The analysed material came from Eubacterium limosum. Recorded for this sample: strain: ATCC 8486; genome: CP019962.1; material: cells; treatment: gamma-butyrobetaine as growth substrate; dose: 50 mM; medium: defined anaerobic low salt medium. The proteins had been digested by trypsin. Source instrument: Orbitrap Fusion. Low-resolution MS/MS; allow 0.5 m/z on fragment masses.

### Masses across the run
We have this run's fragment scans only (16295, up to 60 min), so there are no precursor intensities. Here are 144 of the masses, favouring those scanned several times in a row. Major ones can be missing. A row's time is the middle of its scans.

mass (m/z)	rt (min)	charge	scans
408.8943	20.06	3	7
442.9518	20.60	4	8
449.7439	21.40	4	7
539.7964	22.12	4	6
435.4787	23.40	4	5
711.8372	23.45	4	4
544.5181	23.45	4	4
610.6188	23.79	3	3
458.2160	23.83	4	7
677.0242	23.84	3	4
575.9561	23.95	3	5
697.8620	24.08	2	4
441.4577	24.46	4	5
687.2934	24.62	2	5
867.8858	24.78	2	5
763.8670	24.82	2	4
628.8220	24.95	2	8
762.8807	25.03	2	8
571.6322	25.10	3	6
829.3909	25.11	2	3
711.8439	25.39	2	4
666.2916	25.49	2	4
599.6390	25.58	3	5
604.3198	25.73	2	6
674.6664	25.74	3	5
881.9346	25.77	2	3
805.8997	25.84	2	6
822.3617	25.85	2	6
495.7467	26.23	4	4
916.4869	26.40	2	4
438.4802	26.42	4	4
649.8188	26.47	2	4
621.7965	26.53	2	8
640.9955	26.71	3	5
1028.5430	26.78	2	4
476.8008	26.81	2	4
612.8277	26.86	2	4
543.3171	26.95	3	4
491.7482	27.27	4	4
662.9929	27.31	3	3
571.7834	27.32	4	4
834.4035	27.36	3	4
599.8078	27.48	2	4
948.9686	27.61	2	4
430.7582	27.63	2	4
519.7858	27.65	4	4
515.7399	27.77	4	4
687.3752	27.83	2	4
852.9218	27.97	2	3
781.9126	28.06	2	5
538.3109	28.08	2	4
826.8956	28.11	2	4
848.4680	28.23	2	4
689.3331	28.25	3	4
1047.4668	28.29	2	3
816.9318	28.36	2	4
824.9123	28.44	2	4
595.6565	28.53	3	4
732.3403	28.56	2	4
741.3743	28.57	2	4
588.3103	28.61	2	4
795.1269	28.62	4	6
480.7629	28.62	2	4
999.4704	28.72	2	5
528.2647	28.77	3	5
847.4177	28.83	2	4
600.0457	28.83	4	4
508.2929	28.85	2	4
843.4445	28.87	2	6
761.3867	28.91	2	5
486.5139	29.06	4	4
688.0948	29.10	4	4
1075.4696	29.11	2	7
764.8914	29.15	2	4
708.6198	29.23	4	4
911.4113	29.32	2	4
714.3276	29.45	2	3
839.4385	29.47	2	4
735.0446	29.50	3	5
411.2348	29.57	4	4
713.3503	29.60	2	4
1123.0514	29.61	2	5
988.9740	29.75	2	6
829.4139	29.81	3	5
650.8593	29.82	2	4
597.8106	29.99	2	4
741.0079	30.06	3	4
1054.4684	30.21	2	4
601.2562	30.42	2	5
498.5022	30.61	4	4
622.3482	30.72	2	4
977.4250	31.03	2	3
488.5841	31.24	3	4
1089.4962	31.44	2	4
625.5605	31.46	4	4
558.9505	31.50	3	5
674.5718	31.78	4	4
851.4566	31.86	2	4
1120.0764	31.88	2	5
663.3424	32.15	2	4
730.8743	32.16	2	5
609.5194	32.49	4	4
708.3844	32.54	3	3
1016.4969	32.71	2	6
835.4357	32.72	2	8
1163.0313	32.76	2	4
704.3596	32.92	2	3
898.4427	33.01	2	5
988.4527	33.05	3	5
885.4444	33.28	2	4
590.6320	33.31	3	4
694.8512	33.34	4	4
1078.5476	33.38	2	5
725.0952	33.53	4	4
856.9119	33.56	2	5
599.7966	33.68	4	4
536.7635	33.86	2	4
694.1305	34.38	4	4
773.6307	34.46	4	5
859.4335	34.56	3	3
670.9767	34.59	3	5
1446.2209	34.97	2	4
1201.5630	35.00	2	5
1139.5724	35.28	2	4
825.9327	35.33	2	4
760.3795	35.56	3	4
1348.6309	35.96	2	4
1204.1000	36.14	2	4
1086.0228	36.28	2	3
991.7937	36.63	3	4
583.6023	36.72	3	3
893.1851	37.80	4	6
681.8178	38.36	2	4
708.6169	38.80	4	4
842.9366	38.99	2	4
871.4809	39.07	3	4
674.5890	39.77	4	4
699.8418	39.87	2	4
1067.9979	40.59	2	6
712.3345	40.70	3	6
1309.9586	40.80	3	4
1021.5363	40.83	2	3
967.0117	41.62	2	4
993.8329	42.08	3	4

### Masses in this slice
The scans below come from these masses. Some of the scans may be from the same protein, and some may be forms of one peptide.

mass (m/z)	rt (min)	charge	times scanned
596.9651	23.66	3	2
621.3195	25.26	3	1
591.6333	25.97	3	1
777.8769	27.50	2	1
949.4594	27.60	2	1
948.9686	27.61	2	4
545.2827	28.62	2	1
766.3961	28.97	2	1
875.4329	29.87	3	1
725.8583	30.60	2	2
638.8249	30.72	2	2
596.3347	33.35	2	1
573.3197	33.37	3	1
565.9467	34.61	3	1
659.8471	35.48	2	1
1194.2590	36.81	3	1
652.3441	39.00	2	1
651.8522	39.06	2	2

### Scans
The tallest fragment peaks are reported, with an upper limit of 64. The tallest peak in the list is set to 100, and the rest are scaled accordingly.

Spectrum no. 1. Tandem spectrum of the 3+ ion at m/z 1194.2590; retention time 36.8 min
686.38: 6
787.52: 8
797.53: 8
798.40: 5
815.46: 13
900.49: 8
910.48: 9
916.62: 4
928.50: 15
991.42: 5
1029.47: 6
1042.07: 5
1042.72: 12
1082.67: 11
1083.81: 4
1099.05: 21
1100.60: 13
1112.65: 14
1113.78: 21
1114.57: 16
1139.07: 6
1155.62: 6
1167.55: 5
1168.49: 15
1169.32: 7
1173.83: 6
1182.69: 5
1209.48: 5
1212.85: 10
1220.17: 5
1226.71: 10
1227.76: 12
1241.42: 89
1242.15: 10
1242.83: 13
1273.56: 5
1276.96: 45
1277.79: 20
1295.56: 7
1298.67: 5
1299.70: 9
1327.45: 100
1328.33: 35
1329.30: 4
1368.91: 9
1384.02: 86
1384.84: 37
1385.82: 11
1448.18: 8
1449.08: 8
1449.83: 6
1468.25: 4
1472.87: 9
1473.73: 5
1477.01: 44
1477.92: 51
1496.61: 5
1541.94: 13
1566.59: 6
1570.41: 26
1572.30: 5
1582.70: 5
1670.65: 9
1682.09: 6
Fragment annotation: 1112.65 is y10 | 1226.71 is y11 | 1042.07 is y19^2 | 1099.05 is y20^2 | 1212.85 is y22^2 | 1241.42 is y23^2 | 1276.96 is y24^2 | 1327.45 is y25^2 | 1384.02 is y26^2 | 1477.01 is y28^2 | 1113.78 is y32^3 | 686.38 is b7 | 815.46 is b8 | 928.50 is b9 | 1029.47 is b10 | 1100.60 is b11 | 910.48 is b9-H2O | 1082.67 is b11-H2O | 900.49 is y8 or a9 | 1083.81 is b11-H2O iso1
Ranked matches:
1. IEAEGEGEITAGDIITDADVEILNPDM[Oxidation]HIATLAK	0.90

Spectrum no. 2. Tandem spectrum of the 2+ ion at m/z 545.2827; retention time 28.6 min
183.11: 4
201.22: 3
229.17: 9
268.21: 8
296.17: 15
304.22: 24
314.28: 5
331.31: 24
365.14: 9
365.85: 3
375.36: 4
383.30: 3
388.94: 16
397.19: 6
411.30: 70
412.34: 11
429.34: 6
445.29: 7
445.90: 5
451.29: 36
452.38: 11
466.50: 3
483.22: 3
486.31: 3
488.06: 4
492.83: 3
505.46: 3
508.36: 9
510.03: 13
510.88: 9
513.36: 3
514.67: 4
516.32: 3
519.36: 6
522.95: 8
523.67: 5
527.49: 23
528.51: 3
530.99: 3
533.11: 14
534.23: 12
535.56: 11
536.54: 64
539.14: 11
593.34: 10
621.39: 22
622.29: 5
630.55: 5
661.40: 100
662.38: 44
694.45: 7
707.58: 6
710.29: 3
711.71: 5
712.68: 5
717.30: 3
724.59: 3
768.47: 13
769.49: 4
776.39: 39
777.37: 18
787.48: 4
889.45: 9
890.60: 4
Fragment annotation: 304.22 is y2 | 451.29 is y3 | 661.40 is y5 | 331.31 is y5^2 | 776.39 is y6 | 388.94 is y6^2 | 889.45 is y7 | 445.29 is y7^2 | 201.22 is b2 | 314.28 is b3 | 429.34 is b4 | 183.11 is b2-H2O | 296.17 is b3-H2O | 411.30 is b4-H2O | 508.36 is b5-H2O | 621.39 is b6-H2O | 768.47 is b7-H2O | 536.54 is p-H2O^2 | 412.34 is b4-H2O iso1 | 452.38 is y3 iso1 | 622.29 is b6-H2O iso1 | 662.38 is y5 iso1 | 769.49 is b7-H2O iso1 | 777.37 is y6 iso1 | 890.60 is y7 iso1
Ranked matches:
1. EAIDPIFER	0.99

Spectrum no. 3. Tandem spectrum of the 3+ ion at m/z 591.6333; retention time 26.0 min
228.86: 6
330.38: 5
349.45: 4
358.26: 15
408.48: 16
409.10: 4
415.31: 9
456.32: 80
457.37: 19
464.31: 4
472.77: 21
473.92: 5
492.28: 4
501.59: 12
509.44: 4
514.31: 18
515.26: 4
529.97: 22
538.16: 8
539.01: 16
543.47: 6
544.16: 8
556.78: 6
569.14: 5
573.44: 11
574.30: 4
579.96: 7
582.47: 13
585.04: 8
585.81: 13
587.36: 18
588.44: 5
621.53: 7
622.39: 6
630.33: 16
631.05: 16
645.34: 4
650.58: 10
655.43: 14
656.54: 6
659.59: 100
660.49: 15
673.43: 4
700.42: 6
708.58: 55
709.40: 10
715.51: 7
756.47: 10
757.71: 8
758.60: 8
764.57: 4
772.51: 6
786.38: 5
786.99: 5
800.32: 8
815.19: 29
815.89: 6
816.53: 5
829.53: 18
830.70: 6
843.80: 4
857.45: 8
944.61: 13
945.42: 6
Fragment annotation: 456.32 is y4 | 587.36 is y5 | 715.51 is y6 | 772.51 is y7 | 829.53 is y8 | 415.31 is y8^2 | 630.33 is y12^2 | 708.58 is y13^2 | 815.19 is y16^2 | 358.26 is b5 | 514.31 is b6 | 408.48 is b9^2 | 944.61 is b10 | 501.59 is b11^2 | 529.97 is b12^2 | 659.59 is b14^2 | 764.57 is b16^2 | 472.77 is b10^2 or y13^3 | 585.81 is p-H2O^3 | 457.37 is y4 iso1 | 515.26 is b6 iso1 | 588.44 is y5 iso1 | 830.70 is y8 iso1 | 945.42 is b10 iso1
Ranked matches:
1. SGGGVRPGFEGGQMPLAR	0.99

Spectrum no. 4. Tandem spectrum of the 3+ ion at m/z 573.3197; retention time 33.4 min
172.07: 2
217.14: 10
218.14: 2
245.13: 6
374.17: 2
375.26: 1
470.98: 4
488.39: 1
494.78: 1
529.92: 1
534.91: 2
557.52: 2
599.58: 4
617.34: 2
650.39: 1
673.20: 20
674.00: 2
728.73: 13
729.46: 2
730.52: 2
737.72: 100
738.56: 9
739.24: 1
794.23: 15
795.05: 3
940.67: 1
Fragment annotation: 488.39 is y4 | 617.34 is y5 | 940.67 is y8 | 470.98 is y8^2 | 599.58 is y10^2 | 673.20 is y11^2 | 737.72 is y12^2 | 794.23 is y13^2 | 245.13 is b2 | 374.17 is b3 | 650.39 is b5 | 728.73 is y12-H2O^2 | 217.14 is a2
Ranked matches:
1. MIEFEKPIIEIVEK	0.99

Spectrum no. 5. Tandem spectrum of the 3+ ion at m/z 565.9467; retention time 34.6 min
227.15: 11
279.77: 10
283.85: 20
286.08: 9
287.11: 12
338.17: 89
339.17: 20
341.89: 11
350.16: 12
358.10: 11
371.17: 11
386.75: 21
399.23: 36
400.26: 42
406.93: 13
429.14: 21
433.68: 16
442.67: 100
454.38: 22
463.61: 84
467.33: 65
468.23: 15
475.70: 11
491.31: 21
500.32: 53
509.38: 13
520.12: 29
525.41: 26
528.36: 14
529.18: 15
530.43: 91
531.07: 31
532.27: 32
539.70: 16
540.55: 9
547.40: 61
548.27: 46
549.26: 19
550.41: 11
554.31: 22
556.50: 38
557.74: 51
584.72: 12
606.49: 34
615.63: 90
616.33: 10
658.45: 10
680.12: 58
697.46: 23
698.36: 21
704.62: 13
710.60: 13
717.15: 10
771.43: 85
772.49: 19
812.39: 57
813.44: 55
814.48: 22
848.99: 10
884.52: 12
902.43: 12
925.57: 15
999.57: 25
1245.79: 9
Fragment annotation: 338.17 is y2 | 467.33 is y3 | 283.85 is y4^2 | 697.46 is y5 | 812.39 is y6 | 406.93 is y6^2 | 925.57 is y7 | 463.61 is y7^2 | 520.12 is y8^2 | 658.45 is b6 | 771.43 is b7 | 884.52 is b8 | 442.67 is b8^2 | 999.57 is b9 | 500.32 is b9^2 | 615.63 is b11^2 | 680.12 is b12^2 | 454.38 is y7-H2O^2 | 227.15 is b2-NH3 | 491.31 is b9-H2O^2 | 606.49 is b11-H2O^2 | 468.23 is y3 iso1 | 772.49 is b7 iso1
Ranked matches:
1. DKGEDLLIDMVEYR	0.99

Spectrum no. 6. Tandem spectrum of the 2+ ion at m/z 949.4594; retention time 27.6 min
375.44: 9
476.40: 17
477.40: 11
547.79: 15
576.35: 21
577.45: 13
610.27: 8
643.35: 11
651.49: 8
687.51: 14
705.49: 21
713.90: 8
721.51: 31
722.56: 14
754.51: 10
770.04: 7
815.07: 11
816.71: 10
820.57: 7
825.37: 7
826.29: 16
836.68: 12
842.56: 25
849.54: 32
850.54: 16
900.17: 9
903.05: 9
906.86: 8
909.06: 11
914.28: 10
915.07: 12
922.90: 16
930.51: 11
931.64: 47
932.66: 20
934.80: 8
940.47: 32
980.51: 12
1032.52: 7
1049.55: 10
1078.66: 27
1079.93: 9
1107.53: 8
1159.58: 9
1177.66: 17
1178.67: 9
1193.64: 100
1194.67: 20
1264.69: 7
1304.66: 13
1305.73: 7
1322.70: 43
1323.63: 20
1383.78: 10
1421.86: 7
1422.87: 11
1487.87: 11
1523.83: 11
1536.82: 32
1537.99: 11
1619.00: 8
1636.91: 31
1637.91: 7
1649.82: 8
Fragment annotation: 375.44 is y3 | 476.40 is y4 | 721.51 is y7 | 849.54 is y9 | 1078.66 is y11 | 1193.64 is y12 | 1322.70 is y13 | 1421.86 is y14 | 1536.82 is y15 | 1649.82 is y16 | 825.37 is y16^2 | 576.35 is b5 | 705.49 is b6 | 820.57 is b7 | 1049.55 is b9 | 1177.66 is b11 | 1264.69 is b12 | 1422.87 is b14 | 1523.83 is b15 | 1636.91 is b16 | 687.51 is b6-H2O | 930.51 is b8-H2O | 931.64 is b8-NH3 | 1032.52 is b9-NH3 | 1159.58 is b11-H2O | 940.47 is p-H2O^2 | 722.56 is y7 iso1 | 850.54 is y9 iso1 | 932.66 is b8-NH3 iso1 | 1178.67 is b11 iso1 | 1194.67 is y12 iso1 | 1323.63 is y13 iso1 | 1537.99 is y15 iso1 | 1637.91 is b16 iso1
Ranked matches:
1. TFIDVEN[Deamidated]QTGASSATISR	0.98

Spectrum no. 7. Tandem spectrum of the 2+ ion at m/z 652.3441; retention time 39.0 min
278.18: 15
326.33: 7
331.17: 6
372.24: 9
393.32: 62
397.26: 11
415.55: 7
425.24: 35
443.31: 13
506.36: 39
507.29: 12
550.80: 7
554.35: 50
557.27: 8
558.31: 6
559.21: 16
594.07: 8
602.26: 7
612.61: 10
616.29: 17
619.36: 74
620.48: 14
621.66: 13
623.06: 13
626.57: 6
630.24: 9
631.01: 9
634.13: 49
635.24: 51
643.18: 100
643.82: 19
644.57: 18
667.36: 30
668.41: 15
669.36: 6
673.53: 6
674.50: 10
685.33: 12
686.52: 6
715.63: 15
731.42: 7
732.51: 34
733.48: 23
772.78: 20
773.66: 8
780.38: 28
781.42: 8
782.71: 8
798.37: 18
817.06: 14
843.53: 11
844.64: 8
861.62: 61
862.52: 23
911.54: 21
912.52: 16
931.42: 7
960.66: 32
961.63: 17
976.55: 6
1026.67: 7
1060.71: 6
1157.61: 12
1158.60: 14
Fragment annotation: 278.18 is y2 | 393.32 is y3 | 506.36 is y4 | 619.36 is y5 | 732.51 is y6 | 861.62 is y7 | 960.66 is y8 | 443.31 is b4 | 685.33 is b6 | 798.37 is b7 | 911.54 is b8 | 1026.67 is b9 | 1157.61 is b10 | 602.26 is y5-NH3 | 843.53 is y7-H2O | 326.33 is b3-H2O | 425.24 is b4-H2O | 554.35 is b5-H2O | 667.36 is b6-H2O | 780.38 is b7-H2O | 643.18 is p-H2O^2 | 507.29 is y4 iso1 | 620.48 is y5 iso1 | 668.41 is b6-H2O iso1 | 686.52 is b6 iso1 | 781.42 is b7-H2O iso1 | 862.52 is y7 iso1 | 912.52 is b8 iso1 | 961.63 is y8 iso1
Ranked matches:
1. EDVVEILLN[Deamidated]MK	0.99

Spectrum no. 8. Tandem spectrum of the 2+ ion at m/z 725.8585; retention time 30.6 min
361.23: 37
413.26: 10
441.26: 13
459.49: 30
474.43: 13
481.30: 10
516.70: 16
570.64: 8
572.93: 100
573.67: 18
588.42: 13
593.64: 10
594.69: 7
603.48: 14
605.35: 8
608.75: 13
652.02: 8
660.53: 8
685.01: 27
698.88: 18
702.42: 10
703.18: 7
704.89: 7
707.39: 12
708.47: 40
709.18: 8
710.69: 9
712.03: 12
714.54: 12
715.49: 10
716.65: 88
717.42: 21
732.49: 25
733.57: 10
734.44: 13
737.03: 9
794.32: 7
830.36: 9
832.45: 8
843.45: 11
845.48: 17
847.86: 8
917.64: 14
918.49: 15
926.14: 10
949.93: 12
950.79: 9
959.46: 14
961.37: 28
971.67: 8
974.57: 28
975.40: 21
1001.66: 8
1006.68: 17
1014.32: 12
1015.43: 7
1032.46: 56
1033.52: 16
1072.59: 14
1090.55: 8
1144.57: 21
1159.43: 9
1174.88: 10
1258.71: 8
Fragment annotation: 361.23 is y3 | 474.43 is y4 | 603.48 is y5 | 845.48 is y7 | 974.57 is y8 | 1090.55 is b9 | 830.36 is b7-H2O | 959.46 is b8-H2O | 1072.59 is b9-H2O | 1258.71 is b11-H2O | 707.39 is a6 | 975.40 is y8 iso1
Ranked matches:
1. EM[Oxidation]SIEELELSVR	0.99

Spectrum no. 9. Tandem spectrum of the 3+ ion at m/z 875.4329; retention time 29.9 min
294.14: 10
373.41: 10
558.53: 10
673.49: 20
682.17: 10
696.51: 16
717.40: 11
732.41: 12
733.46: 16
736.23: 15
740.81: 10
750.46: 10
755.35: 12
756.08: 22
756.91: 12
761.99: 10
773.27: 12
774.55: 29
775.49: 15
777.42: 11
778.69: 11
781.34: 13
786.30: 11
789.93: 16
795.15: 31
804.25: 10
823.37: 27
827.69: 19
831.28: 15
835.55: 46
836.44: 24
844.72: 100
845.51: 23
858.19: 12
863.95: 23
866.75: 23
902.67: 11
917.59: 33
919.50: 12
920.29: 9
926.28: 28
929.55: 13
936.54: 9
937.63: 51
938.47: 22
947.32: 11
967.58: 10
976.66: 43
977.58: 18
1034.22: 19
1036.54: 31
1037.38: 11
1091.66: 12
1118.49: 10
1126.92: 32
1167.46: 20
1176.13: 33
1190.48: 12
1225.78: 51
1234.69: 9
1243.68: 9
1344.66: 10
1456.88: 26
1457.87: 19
Fragment annotation: nothing assigned
Ranked matches: no peptide assigned

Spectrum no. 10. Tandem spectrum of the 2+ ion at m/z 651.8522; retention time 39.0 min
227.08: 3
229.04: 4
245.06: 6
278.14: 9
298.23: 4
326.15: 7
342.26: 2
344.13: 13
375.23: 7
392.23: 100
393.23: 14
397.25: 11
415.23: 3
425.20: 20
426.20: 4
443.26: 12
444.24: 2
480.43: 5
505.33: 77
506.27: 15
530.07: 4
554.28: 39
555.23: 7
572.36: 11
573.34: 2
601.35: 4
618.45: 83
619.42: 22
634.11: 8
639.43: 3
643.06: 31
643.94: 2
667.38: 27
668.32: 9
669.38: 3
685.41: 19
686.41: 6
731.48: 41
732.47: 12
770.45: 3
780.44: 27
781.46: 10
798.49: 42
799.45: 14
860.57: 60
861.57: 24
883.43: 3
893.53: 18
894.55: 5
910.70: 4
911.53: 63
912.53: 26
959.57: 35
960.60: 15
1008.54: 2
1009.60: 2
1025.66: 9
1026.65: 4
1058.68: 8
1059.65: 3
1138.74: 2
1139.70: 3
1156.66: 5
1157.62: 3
Compared with scan 7, this peptide measures about 0.98 Da lighter. Shared peaks include that scan's b4, b6, b7, b8 and y2.
Fragment annotation: 278.14 is y2 | 392.23 is y3 | 505.33 is y4 | 618.45 is y5 | 731.48 is y6 | 860.57 is y7 | 959.57 is y8 | 480.43 is y8^2 | 1058.68 is y9 | 530.07 is y9^2 | 245.06 is b2 | 344.13 is b3 | 443.26 is b4 | 572.36 is b5 | 685.41 is b6 | 798.49 is b7 | 911.53 is b8 | 1025.66 is b9 | 375.23 is y3-NH3 | 601.35 is y5-NH3 | 227.08 is b2-H2O | 326.15 is b3-H2O | 425.20 is b4-H2O | 554.28 is b5-H2O | 667.38 is b6-H2O | 780.44 is b7-H2O | 893.53 is b8-H2O | 1008.54 is b9-NH3 | 1138.74 is b10-H2O | 1139.70 is b10-NH3 | 415.23 is a4 | 770.45 is a7 | 643.06 is p-H2O^2 | 393.23 is y3 iso1 | 444.24 is b4 iso1 | 506.27 is y4 iso1 | 555.23 is b5-H2O iso1 | 573.34 is b5 iso1 | 619.42 is y5 iso1 | 668.32 is b6-H2O iso1 | 686.41 is b6 iso1 | 732.47 is y6 iso1 | 781.46 is b7-H2O iso1 | 799.45 is b7 iso1 | 861.57 is y7 iso1 | 912.53 is b8 iso1 | 960.60 is y8 iso1 | 1026.65 is b9 iso1 | 1059.65 is y9 iso1
Ranked matches:
1. EDVVEILLNMK	0.99

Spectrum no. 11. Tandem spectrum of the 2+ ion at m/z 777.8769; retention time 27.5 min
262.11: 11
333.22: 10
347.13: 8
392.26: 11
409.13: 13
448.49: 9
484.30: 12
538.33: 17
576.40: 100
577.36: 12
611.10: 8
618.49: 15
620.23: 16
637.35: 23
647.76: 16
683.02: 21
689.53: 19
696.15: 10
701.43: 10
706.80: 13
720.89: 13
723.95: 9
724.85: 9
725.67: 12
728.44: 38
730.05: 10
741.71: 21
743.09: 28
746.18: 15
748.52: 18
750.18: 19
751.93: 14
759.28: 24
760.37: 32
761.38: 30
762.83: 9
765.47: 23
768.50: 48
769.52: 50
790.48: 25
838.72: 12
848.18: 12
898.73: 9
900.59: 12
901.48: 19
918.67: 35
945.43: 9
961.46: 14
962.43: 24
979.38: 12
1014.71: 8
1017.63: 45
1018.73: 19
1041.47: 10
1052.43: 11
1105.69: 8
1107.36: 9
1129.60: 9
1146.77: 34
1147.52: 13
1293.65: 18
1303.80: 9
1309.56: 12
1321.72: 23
Fragment annotation: nothing assigned
Ranked matches: unassigned

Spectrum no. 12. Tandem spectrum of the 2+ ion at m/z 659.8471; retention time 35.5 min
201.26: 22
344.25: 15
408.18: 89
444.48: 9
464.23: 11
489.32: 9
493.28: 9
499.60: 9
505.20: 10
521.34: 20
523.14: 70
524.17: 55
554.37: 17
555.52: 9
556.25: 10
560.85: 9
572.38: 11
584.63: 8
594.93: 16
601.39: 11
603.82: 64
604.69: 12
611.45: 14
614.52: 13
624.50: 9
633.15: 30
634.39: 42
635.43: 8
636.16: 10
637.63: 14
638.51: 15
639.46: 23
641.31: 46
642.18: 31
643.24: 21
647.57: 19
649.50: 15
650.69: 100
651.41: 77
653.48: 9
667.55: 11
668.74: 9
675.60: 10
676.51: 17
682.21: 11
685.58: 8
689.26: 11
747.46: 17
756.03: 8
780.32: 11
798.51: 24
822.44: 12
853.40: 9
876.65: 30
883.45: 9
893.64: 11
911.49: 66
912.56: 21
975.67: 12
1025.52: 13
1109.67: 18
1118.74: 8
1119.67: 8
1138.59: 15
Against scan 10, the neutral mass is about 15.99 Da heavier. Shared peaks include scan 10's b3, b5, b7, b8 and b9. Shifted by that mass: scan 10's y3 to 408.18, y4 to 521.34, y5 to 634.39, y6 to 747.46, y7 to 876.65.
Fragment annotation: 408.18 is y3 | 521.34 is y4 | 634.39 is y5 | 747.46 is y6 | 876.65 is y7 | 975.67 is y8 | 344.25 is b3 | 572.38 is b5 | 798.51 is b7 | 911.49 is b8 | 1025.52 is b9 | 650.69 is p-H2O^2 | 635.43 is y5 iso1 | 912.56 is b8 iso1
Ranked matches:
1. EDVVEILLNM[Oxidation]K	0.99

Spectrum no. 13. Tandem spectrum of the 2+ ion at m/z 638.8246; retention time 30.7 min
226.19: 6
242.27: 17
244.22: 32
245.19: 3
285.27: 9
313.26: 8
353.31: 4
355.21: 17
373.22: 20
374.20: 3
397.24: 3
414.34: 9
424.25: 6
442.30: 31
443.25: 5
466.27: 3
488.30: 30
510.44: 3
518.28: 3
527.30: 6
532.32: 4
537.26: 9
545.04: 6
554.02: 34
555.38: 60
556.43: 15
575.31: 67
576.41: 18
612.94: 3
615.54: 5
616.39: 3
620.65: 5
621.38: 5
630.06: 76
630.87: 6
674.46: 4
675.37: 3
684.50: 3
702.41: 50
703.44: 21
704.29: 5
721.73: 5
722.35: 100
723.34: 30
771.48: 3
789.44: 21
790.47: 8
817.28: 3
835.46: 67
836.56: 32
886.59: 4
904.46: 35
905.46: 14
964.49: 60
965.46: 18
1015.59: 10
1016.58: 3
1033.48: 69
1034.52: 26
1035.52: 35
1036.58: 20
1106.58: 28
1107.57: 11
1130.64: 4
Fragment annotation: 244.22 is y2 | 373.22 is y3 | 488.30 is y4 | 575.31 is y5 | 722.35 is y6 | 835.46 is y7 | 964.49 is y8 | 1035.52 is y9 | 518.28 is y9^2 | 1106.58 is y10 | 554.02 is y10^2 | 242.27 is b3 | 313.26 is b4 | 442.30 is b5 | 555.38 is b6 | 702.41 is b7 | 789.44 is b8 | 904.46 is b9 | 1033.48 is b10 | 1130.64 is b11 | 226.19 is y2-H2O | 355.21 is y3-H2O | 424.25 is b5-H2O | 537.26 is b6-H2O | 684.50 is b7-H2O | 771.48 is b8-H2O | 886.59 is b9-H2O | 1015.59 is b10-H2O | 285.27 is a4 | 414.34 is a5 | 527.30 is a6 | 674.46 is a7 | 630.06 is p-H2O^2 | 374.20 is y3 iso1 | 443.25 is b5 iso1 | 556.43 is b6 iso1 | 576.41 is y5 iso1 | 703.44 is b7 iso1 | 723.34 is y6 iso1 | 790.47 is b8 iso1 | 836.56 is y7 iso1 | 905.46 is b9 iso1 | 965.46 is y8 iso1 | 1016.58 is b10-H2O iso1 | 1034.52 is b10 iso1 | 1036.58 is y9 iso1 | 1107.57 is y10 iso1
Ranked matches:
1. GLAAEIFSDEPK	0.99

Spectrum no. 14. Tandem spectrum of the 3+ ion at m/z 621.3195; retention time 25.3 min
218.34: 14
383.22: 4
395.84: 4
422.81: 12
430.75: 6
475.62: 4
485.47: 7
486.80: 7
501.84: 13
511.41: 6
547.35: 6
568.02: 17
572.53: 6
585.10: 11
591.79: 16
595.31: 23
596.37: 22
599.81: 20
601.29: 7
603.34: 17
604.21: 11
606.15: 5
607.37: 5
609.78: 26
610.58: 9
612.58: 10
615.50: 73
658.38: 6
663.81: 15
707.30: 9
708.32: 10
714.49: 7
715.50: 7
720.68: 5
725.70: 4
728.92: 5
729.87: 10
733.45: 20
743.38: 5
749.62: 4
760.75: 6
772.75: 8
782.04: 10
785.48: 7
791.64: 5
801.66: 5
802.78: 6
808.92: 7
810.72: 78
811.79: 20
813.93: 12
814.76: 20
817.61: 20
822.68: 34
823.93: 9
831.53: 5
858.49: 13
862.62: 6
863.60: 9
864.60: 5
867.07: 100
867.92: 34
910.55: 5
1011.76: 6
Fragment annotation: 218.34 is y2 | 547.35 is y5 | 733.45 is y6 | 663.81 is y12^2 | 728.92 is y13^2 | 810.72 is y14^2 | 867.07 is y15^2 | 863.60 is b8 | 707.30 is b12^2 | 822.68 is b14^2 | 864.60 is b8 iso1
Ranked matches:
1. KIYMAAANHQWVTEAK as its M+1 isotope	0.95

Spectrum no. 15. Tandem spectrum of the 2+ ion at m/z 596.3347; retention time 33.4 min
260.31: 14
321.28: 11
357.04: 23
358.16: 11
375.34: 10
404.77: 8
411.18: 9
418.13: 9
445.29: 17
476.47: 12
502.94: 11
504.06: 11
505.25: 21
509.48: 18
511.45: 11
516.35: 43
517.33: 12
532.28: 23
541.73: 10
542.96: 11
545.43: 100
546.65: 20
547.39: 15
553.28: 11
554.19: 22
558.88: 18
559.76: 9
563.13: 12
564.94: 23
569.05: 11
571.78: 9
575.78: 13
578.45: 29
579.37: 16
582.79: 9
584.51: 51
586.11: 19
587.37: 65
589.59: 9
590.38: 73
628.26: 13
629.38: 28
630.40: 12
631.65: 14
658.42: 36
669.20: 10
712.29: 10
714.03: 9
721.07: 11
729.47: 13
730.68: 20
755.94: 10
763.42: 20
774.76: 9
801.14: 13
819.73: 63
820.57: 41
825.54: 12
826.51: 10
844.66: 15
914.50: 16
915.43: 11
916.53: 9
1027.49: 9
Fragment annotation: 260.31 is y2 | 545.43 is y5 | 658.42 is y6 | 729.47 is y7 | 844.66 is y8 | 445.29 is b4-H2O | 516.35 is b5-H2O | 629.38 is b6-H2O | 914.50 is b9-H2O | 587.37 is p-H2O^2 | 517.33 is b5-H2O iso1 | 630.40 is b6-H2O iso1
Ranked matches:
1. EFADAITLALK	0.99

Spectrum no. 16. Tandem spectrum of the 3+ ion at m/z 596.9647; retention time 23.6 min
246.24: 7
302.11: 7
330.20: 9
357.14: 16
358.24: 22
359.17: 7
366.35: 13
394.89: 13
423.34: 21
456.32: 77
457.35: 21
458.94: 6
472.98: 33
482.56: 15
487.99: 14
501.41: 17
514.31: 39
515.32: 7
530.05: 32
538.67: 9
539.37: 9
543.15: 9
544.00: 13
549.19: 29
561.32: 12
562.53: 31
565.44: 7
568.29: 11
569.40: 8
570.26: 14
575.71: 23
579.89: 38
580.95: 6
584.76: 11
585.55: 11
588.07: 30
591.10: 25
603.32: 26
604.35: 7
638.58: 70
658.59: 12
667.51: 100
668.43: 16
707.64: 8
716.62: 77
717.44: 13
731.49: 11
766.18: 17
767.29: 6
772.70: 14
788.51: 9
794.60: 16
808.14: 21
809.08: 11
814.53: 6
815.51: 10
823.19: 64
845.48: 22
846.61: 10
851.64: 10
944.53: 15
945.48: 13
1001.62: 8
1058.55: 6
Compared with scan 3, the neutral mass is about 15.99 Da heavier. Shared peaks include scan 3's b5, b6, b10, b11^2 and y4. Shifted by that mass, divided by the ion's charge: scan 3's b14^2 to 667.51, b16^2 to 772.70, y5 to 603.32, y6 to 731.49, y7 to 788.51.
Fragment annotation: 246.24 is y2 | 456.32 is y4 | 603.32 is y5 | 302.11 is y5^2 | 731.49 is y6 | 366.35 is y6^2 | 788.51 is y7 | 394.89 is y7^2 | 845.48 is y8 | 423.34 is y8^2 | 487.99 is y9^2 | 561.32 is y10^2 | 638.58 is y12^2 | 716.62 is y13^2 | 766.18 is y14^2 | 794.60 is y15^2 | 823.19 is y16^2 | 851.64 is y17^2 | 568.29 is y17^3 | 358.24 is b5 | 514.31 is b6 | 815.51 is b9 | 944.53 is b10 | 472.98 is b10^2 | 1001.62 is b11 | 501.41 is b11^2 | 1058.55 is b12 | 667.51 is b14^2 | 772.70 is b16^2 | 808.14 is b17^2 | 330.20 is a5 | 530.05 is b12^2 or y15^3 | 591.10 is p-H2O^3 | 457.35 is y4 iso1 | 515.32 is b6 iso1 | 604.35 is y5 iso1 | 846.61 is y8 iso1
Ranked matches:
1. SGGGVRPGFEGGQM[Oxidation]PLAR	0.99

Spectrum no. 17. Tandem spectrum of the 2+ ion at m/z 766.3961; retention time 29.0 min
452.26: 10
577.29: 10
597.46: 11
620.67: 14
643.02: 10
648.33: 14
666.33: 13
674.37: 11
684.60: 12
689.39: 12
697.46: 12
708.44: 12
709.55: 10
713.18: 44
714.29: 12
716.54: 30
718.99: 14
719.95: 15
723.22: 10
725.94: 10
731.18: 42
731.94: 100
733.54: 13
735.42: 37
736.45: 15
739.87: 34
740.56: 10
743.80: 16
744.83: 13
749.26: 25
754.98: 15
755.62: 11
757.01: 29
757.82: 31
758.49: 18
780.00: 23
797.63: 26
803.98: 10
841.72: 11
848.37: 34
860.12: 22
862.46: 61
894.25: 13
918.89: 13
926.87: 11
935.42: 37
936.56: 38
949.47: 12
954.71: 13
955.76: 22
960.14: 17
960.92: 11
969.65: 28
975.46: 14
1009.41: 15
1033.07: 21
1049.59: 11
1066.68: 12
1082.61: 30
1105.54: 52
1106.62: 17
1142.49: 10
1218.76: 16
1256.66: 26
Fragment annotation: 648.33 is y5 | 735.42 is y6 | 848.37 is y7 | 935.42 is y8 | 1105.54 is y10 | 1218.76 is y11 | 674.37 is y12^2 | 597.46 is b6 | 797.63 is b8 | 1256.66 is b12 | 757.82 is p-H2O^2 | 736.45 is y6 iso1 | 1106.62 is y10 iso1
Ranked matches:
1. LAEIGLSLSQEDEK	0.99

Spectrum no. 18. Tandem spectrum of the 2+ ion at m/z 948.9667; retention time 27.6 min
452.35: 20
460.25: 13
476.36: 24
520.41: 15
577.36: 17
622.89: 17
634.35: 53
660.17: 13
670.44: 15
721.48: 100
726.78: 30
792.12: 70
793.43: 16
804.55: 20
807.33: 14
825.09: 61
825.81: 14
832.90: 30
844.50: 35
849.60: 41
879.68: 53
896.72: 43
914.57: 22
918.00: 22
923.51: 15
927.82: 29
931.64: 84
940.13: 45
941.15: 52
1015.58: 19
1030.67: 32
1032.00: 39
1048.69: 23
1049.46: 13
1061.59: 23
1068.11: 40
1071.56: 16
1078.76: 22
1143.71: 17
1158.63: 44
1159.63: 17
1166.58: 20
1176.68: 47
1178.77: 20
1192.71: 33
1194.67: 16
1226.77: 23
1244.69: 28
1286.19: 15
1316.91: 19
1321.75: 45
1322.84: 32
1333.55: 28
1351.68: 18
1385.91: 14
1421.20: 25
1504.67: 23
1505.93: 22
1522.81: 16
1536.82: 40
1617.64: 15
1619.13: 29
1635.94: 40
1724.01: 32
Relative to scan 6, the neutral mass is about 0.99 Da lighter. Shared peaks include scan 6's y4, y7, y9, y11 and y16^2.
Fragment annotation: 476.36 is y4 | 634.35 is y6 | 721.48 is y7 | 849.60 is y9 | 1078.76 is y11 | 1192.71 is y12 | 1321.75 is y13 | 825.09 is y16^2 | 1048.69 is b9 | 1176.68 is b11 | 1522.81 is b15 | 1635.94 is b16 | 1061.59 is y11-NH3 | 1158.63 is b11-H2O | 940.13 is p-H2O^2 | 1322.84 is y13 iso1
Ranked matches:
1. TFIDVENQTGASSATISR	0.99

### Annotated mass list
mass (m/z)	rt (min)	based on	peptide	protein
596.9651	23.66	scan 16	SGGGVRPGFEGGQM[Oxidation]PLAR	rplO
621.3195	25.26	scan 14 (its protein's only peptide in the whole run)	KIYMAAANHQWVTEAK as its M+1 isotope	NAD(P)H-dependent oxidoreductase (A0ABT5UMN5) (rests on one peptide)
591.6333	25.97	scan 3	SGGGVRPGFEGGQMPLAR	rplO
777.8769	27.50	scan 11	unassigned	-
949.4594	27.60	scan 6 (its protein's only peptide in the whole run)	TFIDVEN[Deamidated]QTGASSATISR	DNA-binding transcriptional regulator (A0A0U3EE56) (rests on one peptide)
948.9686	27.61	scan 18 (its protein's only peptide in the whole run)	TFIDVENQTGASSATISR	DNA-binding transcriptional regulator (A0A0U3EE56) (rests on one peptide)
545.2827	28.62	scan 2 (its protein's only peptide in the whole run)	EAIDPIFER	murI (rests on one peptide)
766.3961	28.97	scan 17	LAEIGLSLSQEDEK	rpoA
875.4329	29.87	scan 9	unassigned	-
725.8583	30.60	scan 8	EM[Oxidation]SIEELELSVR	rpoA
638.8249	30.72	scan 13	GLAAEIFSDEPK	rpoA
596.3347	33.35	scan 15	EFADAITLALK	TetR family transcriptional regulator (A0AAC9QS25)
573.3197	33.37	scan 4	MIEFEKPIIEIVEK	rpoA
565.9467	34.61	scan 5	DKGEDLLIDMVEYR	TetR family transcriptional regulator (A0AAC9QS25)
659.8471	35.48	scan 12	EDVVEILLNM[Oxidation]K	rpoA
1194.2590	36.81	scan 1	IEAEGEGEITAGDIITDADVEILNPDM[Oxidation]HIATLAK	rpoA
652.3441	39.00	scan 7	EDVVEILLN[Deamidated]MK	rpoA
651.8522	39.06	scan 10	EDVVEILLNMK	rpoA

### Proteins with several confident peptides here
- Scans 1, 4, 7, 8, 10, 12, 13 and 17: 6 peptides of DNA-directed RNA polymerase subunit alpha (rpoA, A0A0U2WQZ9). These scans cover residues 1-14, 73-95, 99-132, 250-261 and 303-316 of its 319 residues.
- Scans 5 and 15: 2 peptides of TetR family transcriptional regulator (B2M23_03705, A0AAC9QS25). These scans cover residues 63-73 and 81-94 of its 232 residues.